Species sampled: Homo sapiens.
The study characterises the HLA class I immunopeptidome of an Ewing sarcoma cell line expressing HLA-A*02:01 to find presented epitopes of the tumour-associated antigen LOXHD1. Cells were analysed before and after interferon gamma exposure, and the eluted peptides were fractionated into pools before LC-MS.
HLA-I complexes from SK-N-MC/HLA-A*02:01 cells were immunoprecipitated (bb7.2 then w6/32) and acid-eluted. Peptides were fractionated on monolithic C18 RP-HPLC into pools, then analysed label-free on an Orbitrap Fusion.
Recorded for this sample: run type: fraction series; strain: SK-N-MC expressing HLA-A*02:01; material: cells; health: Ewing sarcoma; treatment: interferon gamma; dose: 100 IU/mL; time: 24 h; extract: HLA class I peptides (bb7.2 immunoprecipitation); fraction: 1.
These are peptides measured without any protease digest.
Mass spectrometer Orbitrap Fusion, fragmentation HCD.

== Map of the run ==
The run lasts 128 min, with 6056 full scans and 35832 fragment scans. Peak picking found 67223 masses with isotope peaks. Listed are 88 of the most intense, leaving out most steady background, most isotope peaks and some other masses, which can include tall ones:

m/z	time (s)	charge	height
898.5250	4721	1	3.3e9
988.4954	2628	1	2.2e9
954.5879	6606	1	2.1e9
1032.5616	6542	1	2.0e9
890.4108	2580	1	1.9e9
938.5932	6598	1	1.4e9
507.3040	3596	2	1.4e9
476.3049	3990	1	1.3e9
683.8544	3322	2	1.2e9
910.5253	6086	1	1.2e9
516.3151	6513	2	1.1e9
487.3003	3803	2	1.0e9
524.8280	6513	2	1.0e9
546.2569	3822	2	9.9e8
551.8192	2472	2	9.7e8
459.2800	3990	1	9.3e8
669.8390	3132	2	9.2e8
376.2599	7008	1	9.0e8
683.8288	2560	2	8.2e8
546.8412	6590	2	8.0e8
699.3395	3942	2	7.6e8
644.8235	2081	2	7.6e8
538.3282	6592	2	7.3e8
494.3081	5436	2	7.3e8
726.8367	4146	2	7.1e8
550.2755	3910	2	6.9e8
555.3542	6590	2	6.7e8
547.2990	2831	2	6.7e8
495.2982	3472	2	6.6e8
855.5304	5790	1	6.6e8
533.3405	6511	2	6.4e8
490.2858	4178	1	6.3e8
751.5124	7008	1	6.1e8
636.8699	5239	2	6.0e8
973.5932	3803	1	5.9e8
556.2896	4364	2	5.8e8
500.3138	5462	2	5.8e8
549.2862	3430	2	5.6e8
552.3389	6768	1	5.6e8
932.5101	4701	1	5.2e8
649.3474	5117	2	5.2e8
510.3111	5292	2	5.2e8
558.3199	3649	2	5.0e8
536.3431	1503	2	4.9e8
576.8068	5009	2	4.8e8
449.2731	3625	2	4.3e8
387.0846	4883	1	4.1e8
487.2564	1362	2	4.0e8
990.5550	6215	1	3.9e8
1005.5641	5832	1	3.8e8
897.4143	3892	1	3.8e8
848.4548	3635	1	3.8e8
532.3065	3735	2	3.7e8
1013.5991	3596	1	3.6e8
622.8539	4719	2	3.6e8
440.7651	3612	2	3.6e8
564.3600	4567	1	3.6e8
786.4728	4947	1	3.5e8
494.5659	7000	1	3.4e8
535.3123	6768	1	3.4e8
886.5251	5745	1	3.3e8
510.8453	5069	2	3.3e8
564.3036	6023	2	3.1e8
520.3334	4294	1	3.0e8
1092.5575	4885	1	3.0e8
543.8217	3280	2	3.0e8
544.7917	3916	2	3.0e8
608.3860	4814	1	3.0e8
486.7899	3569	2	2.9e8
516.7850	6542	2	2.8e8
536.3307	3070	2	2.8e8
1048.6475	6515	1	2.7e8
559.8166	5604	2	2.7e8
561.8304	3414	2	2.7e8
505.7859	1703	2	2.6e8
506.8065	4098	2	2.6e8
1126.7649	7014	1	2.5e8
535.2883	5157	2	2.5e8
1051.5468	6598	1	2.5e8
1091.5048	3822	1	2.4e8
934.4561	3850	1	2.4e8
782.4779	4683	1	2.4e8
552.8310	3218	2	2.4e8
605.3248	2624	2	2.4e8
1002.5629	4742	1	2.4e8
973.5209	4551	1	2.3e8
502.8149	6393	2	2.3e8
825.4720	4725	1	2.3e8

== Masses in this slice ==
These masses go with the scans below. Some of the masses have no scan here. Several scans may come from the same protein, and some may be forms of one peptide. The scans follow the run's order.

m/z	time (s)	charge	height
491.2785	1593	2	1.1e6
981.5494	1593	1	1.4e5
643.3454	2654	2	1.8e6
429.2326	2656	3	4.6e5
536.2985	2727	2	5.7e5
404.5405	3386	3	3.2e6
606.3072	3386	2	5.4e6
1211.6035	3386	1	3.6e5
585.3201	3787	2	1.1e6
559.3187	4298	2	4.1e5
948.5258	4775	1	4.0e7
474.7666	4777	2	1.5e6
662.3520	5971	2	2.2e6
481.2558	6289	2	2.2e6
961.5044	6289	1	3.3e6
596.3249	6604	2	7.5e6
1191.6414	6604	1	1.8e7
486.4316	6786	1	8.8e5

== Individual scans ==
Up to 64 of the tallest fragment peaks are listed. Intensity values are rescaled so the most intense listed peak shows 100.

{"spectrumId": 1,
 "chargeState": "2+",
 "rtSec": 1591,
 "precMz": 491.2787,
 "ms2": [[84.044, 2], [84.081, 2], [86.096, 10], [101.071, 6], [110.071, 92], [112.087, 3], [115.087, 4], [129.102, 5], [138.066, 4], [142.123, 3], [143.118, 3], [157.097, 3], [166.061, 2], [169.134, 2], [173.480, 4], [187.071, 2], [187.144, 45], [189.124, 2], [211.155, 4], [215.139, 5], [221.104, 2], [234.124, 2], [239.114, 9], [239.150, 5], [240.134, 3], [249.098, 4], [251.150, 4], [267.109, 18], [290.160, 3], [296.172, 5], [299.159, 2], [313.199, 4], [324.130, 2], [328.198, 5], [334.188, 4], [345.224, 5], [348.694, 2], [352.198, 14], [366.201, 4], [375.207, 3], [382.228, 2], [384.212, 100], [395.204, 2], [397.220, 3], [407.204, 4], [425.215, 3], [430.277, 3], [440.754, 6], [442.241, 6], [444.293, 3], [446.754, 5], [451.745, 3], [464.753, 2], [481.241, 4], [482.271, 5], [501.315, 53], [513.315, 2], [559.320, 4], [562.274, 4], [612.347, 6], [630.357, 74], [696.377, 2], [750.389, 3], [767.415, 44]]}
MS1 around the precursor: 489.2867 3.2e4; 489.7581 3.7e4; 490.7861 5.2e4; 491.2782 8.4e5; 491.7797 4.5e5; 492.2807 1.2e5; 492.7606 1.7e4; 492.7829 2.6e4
Candidate sequences:
1. TLHEGVRVA (99%)
Protein: Gem-associated protein 7 (GEMIN7, Q9H840)
Fragment ions:
- immonium E-18, 84.04
- immonium L/I, 86.10
- immonium H, 110.07
- immonium R-17, 112.09
- GV-28 internal, 129.10
- GV internal, 157.10
- EG internal, 187.07
- a2, 187.14
- y2, 189.12
- b2, 215.14
- HE-28 internal, 239.11
- HE-18 internal, 249.10
- LH internal, 251.15
- HE internal, 267.11
- GVR internal, 313.20
- HEG internal, 324.13
- y3-17, 328.20
- b3-18, 334.19
- y3, 345.22
- b3, 352.20
- y7-18^2+, 375.21
- y7^2+, 384.21
- b7^2+, 397.22
- y8^2+, 440.75
- EGVR internal, 442.24
- y4, 444.29
- b8^2+, 446.75
- b4, 481.24
- p-18^2+, 482.27
- y5, 501.32
- y6-18, 612.35
- y6, 630.36
- y7-17, 750.39
- y7, 767.42

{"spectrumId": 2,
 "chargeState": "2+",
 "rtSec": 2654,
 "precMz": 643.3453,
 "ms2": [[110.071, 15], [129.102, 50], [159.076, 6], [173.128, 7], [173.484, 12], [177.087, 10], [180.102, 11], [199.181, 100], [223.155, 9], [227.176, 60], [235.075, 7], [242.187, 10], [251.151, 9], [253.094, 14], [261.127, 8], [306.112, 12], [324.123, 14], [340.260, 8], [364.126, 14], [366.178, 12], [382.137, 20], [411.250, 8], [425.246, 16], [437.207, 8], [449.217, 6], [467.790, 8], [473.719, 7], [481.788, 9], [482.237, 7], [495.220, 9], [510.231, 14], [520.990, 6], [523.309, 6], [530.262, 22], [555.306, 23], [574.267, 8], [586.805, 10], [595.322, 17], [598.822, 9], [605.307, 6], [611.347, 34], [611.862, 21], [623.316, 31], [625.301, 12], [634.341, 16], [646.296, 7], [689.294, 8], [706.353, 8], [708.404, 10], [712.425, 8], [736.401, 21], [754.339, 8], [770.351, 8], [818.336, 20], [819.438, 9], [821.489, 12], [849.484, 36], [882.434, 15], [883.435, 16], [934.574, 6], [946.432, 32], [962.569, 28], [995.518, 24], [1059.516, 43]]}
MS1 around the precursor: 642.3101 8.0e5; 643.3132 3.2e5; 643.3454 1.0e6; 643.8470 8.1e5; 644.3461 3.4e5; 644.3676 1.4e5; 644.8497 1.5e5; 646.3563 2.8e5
Candidate sequences:
1. LLLKEDHLM(+15.99)SA (99%)
Protein: Polyhomeotic-like protein 2 (PHC2, Q8IXK0) (or a close relative)
Fragment ions:
- immonium H, 110.07
- y2-18, 159.08
- y2, 177.09
- a2, 199.18
- HL-28 internal, 223.16
- b2, 227.18
- M(+15.99)S internal, 235.08
- LK internal, 242.19
- HL internal, 251.15
- DH internal, 253.09
- LM(+15.99) internal, 261.13
- y3-18, 306.11
- y3, 324.12
- b3, 340.26
- EDH-18 internal, 364.13
- DHL internal, 366.18
- EDH internal, 382.14
- b7^2+, 425.25
- y4, 437.21
- y8^2+, 473.72
- b8^2+, 481.79
- EDHL internal, 495.22
- KEDH internal, 510.23
- y9^2+, 530.26
- b9^2+, 555.31
- y5, 574.27
- y10^2+, 586.81
- b10^2+, 598.82
- p-64^2+, 611.35
- p-18^2+, 634.34
- y6, 689.29
- b6, 712.43
- y7-64, 754.34
- y7, 818.34
- a7, 821.49
- b7, 849.48
- y8-64, 882.43
- y8-64 iso1, 883.44
- a8, 934.57
- y8, 946.43
- b8, 962.57
- y9-64, 995.52
- y9, 1059.52

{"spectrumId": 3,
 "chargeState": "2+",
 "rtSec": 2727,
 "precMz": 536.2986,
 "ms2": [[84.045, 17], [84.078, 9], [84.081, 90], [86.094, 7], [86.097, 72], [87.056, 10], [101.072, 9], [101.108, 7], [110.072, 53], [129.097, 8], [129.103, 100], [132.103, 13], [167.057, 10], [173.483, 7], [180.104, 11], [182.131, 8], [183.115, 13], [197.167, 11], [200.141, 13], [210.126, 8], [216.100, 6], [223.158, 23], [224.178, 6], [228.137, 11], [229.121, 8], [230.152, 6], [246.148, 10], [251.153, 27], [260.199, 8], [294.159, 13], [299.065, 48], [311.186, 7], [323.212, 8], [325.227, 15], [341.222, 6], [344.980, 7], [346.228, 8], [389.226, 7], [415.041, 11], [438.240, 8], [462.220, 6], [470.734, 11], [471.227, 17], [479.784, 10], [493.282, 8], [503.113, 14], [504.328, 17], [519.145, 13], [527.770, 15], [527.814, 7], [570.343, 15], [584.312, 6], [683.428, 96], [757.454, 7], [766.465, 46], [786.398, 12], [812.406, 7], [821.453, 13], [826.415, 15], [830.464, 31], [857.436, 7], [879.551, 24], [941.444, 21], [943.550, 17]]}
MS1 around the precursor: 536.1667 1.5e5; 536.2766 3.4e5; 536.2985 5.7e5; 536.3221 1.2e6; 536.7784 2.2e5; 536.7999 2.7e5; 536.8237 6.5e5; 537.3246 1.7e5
Candidate sequences:
1. HLIEM(+15.99)ATKL (99%)
Protein: Unconventional myosin-Ib (MYO1B, O43795)
Fragment ions:
- immonium E-18, 84.05
- immonium K-17, 84.08
- immonium L/I, 86.10
- immonium K, 101.11
- immonium H, 110.07
- y1, 132.10
- a2, 223.16
- b2, 251.15
- y2, 260.20
- b3-18, 346.23
- b4, 493.28
- y7-64, 757.45
- b7, 812.41
- y7, 821.45

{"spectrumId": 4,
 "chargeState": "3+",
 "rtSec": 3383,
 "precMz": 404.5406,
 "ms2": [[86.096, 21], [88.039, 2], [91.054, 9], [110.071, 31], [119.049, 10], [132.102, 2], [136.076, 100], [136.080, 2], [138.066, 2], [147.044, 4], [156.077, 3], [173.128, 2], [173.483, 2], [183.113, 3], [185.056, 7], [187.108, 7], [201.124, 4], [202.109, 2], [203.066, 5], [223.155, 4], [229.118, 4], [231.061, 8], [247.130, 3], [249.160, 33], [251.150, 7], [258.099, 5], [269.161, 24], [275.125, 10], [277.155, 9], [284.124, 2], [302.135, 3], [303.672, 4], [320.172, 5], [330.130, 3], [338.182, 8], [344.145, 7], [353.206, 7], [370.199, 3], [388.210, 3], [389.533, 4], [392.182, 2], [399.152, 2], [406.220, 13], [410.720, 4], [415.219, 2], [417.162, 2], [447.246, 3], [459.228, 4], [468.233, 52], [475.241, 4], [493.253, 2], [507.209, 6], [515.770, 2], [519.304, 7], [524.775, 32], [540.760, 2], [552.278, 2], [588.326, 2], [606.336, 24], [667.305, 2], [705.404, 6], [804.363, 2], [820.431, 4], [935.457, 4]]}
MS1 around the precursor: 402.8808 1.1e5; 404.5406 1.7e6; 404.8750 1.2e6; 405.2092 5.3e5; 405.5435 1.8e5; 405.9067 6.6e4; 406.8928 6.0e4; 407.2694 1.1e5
Candidate sequences:
1. YLDDVSLHHL (99%)
Protein: Protein MON2 homolog (MON2, Q7Z3U7)
Fragment ions:
- immonium L/I, 86.10
- immonium D, 88.04
- immonium H, 110.07
- y1, 132.10
- immonium Y, 136.08
- SL-28 internal, 173.13
- SL-18 internal, 183.11
- VS internal, 187.11
- SL internal, 201.12
- DD-28 internal, 203.07
- LD internal, 229.12
- DD internal, 231.06
- HH-28 internal, 247.13
- a2, 249.16
- y2-18, 251.15
- y2, 269.16
- HH internal, 275.13
- b2, 277.16
- DVS-18 internal, 284.12
- DVS internal, 302.14
- y5^2+, 303.67
- SLH-18 internal, 320.17
- DDV internal, 330.13
- SLH internal, 338.18
- LDD internal, 344.15
- y6^2+, 353.21
- y3-18, 388.21
- b3, 392.18
- y3, 406.22
- y7^2+, 410.72
- DVSL internal, 415.22
- DDVS internal, 417.16
- y8-18^2+, 459.23
- y8^2+, 468.23
- SLHH internal, 475.24
- b4, 507.21
- y9-18^2+, 515.77
- y4, 519.30
- y9^2+, 524.78
- b9^2+, 540.76
- y5-18, 588.33
- y5, 606.34
- y6, 705.40
- y7, 820.43
- y8, 935.46

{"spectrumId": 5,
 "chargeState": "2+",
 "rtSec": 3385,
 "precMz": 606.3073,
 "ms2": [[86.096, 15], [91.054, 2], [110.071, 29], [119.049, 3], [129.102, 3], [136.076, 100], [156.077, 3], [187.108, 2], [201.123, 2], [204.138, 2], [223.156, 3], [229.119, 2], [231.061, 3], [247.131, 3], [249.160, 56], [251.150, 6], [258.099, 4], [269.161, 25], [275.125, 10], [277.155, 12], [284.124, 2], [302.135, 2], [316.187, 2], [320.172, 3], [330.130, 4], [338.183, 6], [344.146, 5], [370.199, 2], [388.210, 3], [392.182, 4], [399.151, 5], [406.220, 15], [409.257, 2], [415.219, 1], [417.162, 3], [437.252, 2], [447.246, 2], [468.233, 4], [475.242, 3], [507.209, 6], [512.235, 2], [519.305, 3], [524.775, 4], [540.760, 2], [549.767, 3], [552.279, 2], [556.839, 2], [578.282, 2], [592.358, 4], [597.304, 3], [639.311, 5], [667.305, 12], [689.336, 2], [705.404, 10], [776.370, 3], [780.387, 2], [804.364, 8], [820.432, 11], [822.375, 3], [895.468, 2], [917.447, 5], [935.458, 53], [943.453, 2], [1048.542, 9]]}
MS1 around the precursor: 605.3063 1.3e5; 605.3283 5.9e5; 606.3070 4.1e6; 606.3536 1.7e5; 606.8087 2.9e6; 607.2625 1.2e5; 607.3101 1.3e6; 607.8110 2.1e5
The same neutral mass as scan 4, in a different charge state and at about the same time. Recurring here: that scan's y2, y3, y4, y6, y7, y8, y8^2+ and y9^2+.
Candidate sequences:
1. YLDDVSLHHL (99%)
Protein: Protein MON2 homolog (MON2, Q7Z3U7)
Fragment ions:
- immonium L/I, 86.10
- immonium H, 110.07
- immonium Y, 136.08
- VS internal, 187.11
- SL internal, 201.12
- LD internal, 229.12
- DD internal, 231.06
- HH-28 internal, 247.13
- a2, 249.16
- y2-18, 251.15
- y2, 269.16
- HH internal, 275.13
- b2, 277.16
- DVS-18 internal, 284.12
- DVS internal, 302.14
- SLH-18 internal, 320.17
- DDV internal, 330.13
- SLH internal, 338.18
- LDD internal, 344.15
- y3-18, 388.21
- b3, 392.18
- y3, 406.22
- DVSL internal, 415.22
- DDVS internal, 417.16
- VSLH internal, 437.25
- y8^2+, 468.23
- SLHH internal, 475.24
- b4, 507.21
- y4, 519.31
- y9^2+, 524.78
- b9^2+, 540.76
- p-18^2+, 597.30
- y6, 705.40
- y7, 820.43
- y8-18, 917.45
- y8, 935.46
- b8, 943.45
- y9, 1048.54

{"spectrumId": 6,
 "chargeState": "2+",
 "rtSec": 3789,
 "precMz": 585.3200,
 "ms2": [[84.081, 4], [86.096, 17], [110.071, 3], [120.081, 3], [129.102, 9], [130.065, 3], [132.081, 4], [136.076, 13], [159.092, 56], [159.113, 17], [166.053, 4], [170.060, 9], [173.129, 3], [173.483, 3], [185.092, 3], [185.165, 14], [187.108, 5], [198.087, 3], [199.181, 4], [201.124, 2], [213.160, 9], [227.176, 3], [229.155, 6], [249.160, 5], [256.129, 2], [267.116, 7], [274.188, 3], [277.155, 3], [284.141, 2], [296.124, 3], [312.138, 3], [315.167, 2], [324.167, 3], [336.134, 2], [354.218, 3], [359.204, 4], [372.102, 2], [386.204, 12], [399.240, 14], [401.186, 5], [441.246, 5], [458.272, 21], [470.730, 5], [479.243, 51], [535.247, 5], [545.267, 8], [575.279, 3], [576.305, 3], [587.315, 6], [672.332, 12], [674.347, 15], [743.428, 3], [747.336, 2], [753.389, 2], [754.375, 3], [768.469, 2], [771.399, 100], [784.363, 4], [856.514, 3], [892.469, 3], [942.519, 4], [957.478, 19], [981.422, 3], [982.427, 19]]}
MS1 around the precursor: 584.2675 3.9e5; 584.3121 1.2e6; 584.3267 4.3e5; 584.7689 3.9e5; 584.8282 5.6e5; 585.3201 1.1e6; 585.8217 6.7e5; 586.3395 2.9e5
Candidate sequences:
1. LVWPSEPSRV (99%)
Protein: Arf-GAP with Rho-GAP domain, ANK repeat and PH domain-containing protein 1 (ARAP1, Q96P48)
Fragment ions:
- immonium L/I, 86.10
- immonium W, 159.09
- PS internal, 185.09
- a2, 185.17
- b2, 213.16
- y2, 274.19
- WP internal, 284.14
- y7^2+, 386.20
- b3, 399.24
- y4-17, 441.25
- y4, 458.27
- y8-17^2+, 470.73
- y8^2+, 479.24
- y5, 587.32
- y6, 674.35
- y7-18, 753.39
- y7-17, 754.38
- y7, 771.40
- y8, 957.48

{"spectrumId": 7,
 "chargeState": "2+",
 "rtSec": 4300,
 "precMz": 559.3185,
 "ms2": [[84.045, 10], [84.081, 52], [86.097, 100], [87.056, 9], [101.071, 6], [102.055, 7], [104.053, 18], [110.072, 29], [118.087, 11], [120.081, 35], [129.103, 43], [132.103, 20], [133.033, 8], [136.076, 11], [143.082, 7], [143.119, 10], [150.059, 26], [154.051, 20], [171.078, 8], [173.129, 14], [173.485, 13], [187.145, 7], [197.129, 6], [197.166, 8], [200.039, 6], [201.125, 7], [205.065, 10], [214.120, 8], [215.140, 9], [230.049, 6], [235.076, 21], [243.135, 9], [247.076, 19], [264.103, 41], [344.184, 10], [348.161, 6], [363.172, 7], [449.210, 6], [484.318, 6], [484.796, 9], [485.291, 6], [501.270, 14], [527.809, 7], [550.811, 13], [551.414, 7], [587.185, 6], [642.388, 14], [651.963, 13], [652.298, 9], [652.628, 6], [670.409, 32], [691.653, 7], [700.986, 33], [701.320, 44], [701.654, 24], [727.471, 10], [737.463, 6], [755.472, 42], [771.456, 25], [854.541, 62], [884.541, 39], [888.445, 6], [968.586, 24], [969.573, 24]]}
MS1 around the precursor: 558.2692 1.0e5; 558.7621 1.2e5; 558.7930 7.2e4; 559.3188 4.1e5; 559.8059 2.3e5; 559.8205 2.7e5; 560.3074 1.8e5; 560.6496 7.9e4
Candidate sequences:
1. KLLETGLVNM (99%)
Protein: Protein MON2 homolog (MON2, Q7Z3U7)
Fragment ions:
- immonium E-18, 84.05
- immonium K-17, 84.08
- immonium L/I, 86.10
- immonium N, 87.06
- immonium E, 102.06
- immonium M, 104.05
- y1, 150.06
- y2-17, 247.08
- y2, 264.10
- LET internal, 344.18
- y3, 363.17
- b4, 484.32
- b9^2+, 484.80
- p-17^2+, 550.81
- b6, 642.39
- b7-18, 737.46
- b7, 755.47
- b8, 854.54
- b9, 968.59

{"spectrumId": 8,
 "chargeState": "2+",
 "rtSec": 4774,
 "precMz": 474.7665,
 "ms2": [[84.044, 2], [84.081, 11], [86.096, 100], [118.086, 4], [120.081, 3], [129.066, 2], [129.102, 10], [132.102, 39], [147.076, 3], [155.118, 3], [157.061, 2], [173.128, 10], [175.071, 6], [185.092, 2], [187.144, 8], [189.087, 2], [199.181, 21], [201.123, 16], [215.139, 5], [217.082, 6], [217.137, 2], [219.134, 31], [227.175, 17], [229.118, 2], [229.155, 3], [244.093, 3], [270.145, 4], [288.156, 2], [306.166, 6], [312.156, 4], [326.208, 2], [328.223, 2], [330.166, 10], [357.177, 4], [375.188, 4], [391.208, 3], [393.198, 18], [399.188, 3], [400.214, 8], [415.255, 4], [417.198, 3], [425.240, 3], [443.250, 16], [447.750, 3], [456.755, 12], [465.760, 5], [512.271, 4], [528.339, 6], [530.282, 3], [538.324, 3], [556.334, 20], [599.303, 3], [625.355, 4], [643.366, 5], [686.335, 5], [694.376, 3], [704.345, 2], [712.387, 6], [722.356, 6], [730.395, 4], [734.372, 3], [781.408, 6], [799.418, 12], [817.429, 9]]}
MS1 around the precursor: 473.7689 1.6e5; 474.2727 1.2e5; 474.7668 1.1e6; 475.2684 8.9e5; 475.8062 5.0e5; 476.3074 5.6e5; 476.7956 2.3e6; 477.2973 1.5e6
Candidate sequences:
1. ILTDISSSL (99%)
Protein: Homeobox protein DLX-3 (DLX3, O60479)
Fragment ions:
- immonium L/I, 86.10
- y1, 132.10
- SS-28 internal, 147.08
- SS-18 internal, 157.06
- SS internal, 175.07
- LT-28 internal, 187.14
- TD-28 internal, 189.09
- a2, 199.18
- y2-18, 201.12
- LT internal, 215.14
- TD internal, 217.08
- y2, 219.13
- b2, 227.18
- DI internal, 229.12
- y3-18, 288.16
- y3, 306.17
- LTD-18 internal, 312.16
- b3, 328.22
- LTD internal, 330.17
- y4-18, 375.19
- y4, 393.20
- a4, 415.26
- TDIS internal, 417.20
- b4-18, 425.24
- b4, 443.25
- p-18^2+, 465.76
- a5, 528.34
- b5-18, 538.32
- b5, 556.33
- b6-18, 625.36
- b6, 643.37
- y7-18, 704.35
- b7-18, 712.39
- y7, 722.36
- b7, 730.40
- b8-18, 799.42
- b8, 817.43

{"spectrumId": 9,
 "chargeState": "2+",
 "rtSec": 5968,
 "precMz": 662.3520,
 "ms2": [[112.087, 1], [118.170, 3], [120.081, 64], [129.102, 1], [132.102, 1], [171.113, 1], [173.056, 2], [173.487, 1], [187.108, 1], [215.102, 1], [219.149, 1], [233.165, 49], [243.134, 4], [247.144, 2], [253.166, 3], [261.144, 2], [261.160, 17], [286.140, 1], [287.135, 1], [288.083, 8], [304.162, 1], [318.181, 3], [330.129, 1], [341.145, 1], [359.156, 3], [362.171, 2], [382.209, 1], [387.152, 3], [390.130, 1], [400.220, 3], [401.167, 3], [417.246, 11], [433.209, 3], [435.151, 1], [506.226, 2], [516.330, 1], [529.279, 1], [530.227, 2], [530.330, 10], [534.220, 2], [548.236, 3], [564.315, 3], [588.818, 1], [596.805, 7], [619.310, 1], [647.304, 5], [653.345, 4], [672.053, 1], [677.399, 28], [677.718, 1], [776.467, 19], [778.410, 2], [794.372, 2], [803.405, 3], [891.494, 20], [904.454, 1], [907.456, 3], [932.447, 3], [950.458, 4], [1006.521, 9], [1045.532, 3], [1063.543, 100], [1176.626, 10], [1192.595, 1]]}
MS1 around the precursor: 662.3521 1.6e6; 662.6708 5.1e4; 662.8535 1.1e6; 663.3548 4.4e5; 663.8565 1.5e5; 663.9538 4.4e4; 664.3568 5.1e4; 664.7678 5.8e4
Candidate sequences:
1. FLGDDVFLREL (99%)
Protein: Glycogen phosphorylase, liver form (PYGL, P06737)
Fragment ions:
- immonium R-17, 112.09
- immonium F, 120.08
- y1, 132.10
- LG internal, 171.11
- GD internal, 173.06
- DV-28 internal, 187.11
- DV internal, 215.10
- VF-28 internal, 219.15
- a2, 233.17
- y2-18, 243.13
- VF internal, 247.14
- y2, 261.14
- b2, 261.16
- LGD internal, 286.14
- GDD internal, 288.08
- b3, 318.18
- DDV internal, 330.13
- DVF internal, 362.17
- GDDV internal, 387.15
- y3-17, 400.22
- LGDD internal, 401.17
- y3, 417.25
- b4, 433.21
- VFLR internal, 516.33
- b5-18, 530.23
- y4, 530.33
- b5, 548.24
- y10^2+, 588.82
- b10^2+, 596.81
- a6, 619.31
- b6, 647.30
- p-18^2+, 653.35
- y5, 677.40
- y6, 776.47
- b7, 794.37
- y7, 891.49
- b8, 907.46
- y8, 1006.52
- y10, 1176.63
- b10, 1192.60

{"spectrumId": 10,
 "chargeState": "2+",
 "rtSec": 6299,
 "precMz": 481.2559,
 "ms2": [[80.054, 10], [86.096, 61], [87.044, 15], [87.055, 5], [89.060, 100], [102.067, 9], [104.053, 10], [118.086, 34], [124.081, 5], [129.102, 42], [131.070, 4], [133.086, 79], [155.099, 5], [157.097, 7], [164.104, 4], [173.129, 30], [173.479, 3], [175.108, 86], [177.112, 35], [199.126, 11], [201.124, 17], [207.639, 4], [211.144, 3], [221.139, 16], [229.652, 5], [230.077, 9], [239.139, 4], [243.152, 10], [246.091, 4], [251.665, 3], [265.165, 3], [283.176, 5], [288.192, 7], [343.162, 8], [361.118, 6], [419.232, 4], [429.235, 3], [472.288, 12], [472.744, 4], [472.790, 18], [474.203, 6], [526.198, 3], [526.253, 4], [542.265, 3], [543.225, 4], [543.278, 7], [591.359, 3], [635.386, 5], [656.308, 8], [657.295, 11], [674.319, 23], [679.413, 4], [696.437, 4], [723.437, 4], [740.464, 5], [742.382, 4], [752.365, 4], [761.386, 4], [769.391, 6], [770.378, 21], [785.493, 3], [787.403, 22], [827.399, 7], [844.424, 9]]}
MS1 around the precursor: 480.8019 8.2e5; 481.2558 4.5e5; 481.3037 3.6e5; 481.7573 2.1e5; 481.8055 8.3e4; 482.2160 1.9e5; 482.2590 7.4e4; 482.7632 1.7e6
Candidate sequences:
1. SLLDNMIGV (99%)
Protein: Unconventional myosin-Ib (MYO1B, O43795)
Fragment ions:
- immonium L/I, 86.10
- immonium N, 87.06
- immonium M, 104.05
- y1, 118.09
- y2-18, 157.10
- a2, 173.13
- y2, 175.11
- b2, 201.12
- DN internal, 230.08
- NM internal, 246.09
- y3, 288.19
- LDN internal, 343.16
- DNM internal, 361.12
- y4, 419.23
- b4, 429.24
- p-17^2+, 472.74
- LDNM internal, 474.20
- b5-17, 526.25
- b5, 543.28
- b6-18, 656.31
- b6-17, 657.30
- b6, 674.32
- y7, 761.39
- b7-18, 769.39
- b7-17, 770.38
- b7, 787.40
- b8-17, 827.40
- b8, 844.42

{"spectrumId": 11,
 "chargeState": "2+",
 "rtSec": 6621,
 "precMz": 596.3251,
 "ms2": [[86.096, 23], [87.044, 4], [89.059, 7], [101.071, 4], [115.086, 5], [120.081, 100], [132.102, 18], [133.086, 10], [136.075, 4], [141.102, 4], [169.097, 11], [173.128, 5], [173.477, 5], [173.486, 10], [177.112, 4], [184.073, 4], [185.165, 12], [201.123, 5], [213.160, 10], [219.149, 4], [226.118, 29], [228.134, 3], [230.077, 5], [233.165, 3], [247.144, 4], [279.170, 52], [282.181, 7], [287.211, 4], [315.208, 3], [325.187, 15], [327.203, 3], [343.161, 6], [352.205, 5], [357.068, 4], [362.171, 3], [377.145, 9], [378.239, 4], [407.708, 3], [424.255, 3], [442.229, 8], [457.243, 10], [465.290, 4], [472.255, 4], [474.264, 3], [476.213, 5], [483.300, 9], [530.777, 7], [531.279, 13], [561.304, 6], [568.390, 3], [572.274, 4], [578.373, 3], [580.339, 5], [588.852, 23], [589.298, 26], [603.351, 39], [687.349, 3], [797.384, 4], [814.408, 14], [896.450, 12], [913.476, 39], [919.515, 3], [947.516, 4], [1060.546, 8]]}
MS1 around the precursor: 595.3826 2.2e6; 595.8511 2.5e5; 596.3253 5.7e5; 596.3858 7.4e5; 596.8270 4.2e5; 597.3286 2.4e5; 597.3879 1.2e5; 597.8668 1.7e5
Candidate sequences:
1. VLNDFPQVFL (99%)
Protein: Protein MON2 homolog (MON2, Q7Z3U7)
Fragment ions:
- immonium L/I, 86.10
- immonium Q, 101.07
- immonium F, 120.08
- y1, 132.10
- a2, 185.17
- b2, 213.16
- VF-28 internal, 219.15
- PQ internal, 226.12
- LN internal, 228.13
- ND internal, 230.08
- VF internal, 247.14
- y2, 279.17
- PQV internal, 325.19
- b3, 327.20
- LND internal, 343.16
- NDF internal, 377.15
- y3, 378.24
- b4, 442.23
- FPQV internal, 472.26
- a5, 561.30
- b5-17, 572.27
- b5, 589.30
- y5, 603.35
- b7-17, 797.38
- b7, 814.41
- b8-17, 896.45
- b8, 913.48
- b9, 1060.55

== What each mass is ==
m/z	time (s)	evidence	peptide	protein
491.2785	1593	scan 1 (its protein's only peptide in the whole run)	TLHEGVRVA	GEMIN7 (rests on one peptide)
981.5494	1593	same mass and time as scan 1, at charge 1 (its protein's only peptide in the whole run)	TLHEGVRVA	GEMIN7 (rests on one peptide)
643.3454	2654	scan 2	LLLKEDHLM(+15.99)SA	PHC2 (or a close relative)
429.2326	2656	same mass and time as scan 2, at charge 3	LLLKEDHLM(+15.99)SA	PHC2 (or a close relative)
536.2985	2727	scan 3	HLIEM(+15.99)ATKL	MYO1B
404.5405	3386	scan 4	YLDDVSLHHL	MON2
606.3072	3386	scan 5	YLDDVSLHHL	MON2
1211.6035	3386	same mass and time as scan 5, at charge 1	YLDDVSLHHL	MON2
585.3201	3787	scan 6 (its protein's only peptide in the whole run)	LVWPSEPSRV	ARAP1 (rests on one peptide)
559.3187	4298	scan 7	KLLETGLVNM	MON2
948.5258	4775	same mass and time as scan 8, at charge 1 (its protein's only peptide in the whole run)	ILTDISSSL	DLX3 (rests on one peptide)
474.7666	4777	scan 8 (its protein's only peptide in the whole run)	ILTDISSSL	DLX3 (rests on one peptide)
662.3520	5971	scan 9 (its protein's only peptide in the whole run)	FLGDDVFLREL	PYGL (rests on one peptide)
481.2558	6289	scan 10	SLLDNMIGV	MYO1B
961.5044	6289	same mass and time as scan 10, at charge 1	SLLDNMIGV	MYO1B
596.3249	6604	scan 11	VLNDFPQVFL	MON2
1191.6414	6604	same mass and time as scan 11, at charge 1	VLNDFPQVFL	MON2
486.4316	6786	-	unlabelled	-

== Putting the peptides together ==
- Scans 3 and 10: 2 peptides of Unconventional myosin-Ib (MYO1B, O43795). These scans cover residues 9-17 and 1069-1077 of its 1136 residues.
- Scans 4, 5, 7 and 11: 3 peptides of Protein MON2 homolog (MON2, Q7Z3U7). These scans cover residues 253-262, 759-768 and 797-806 of its 1717 residues.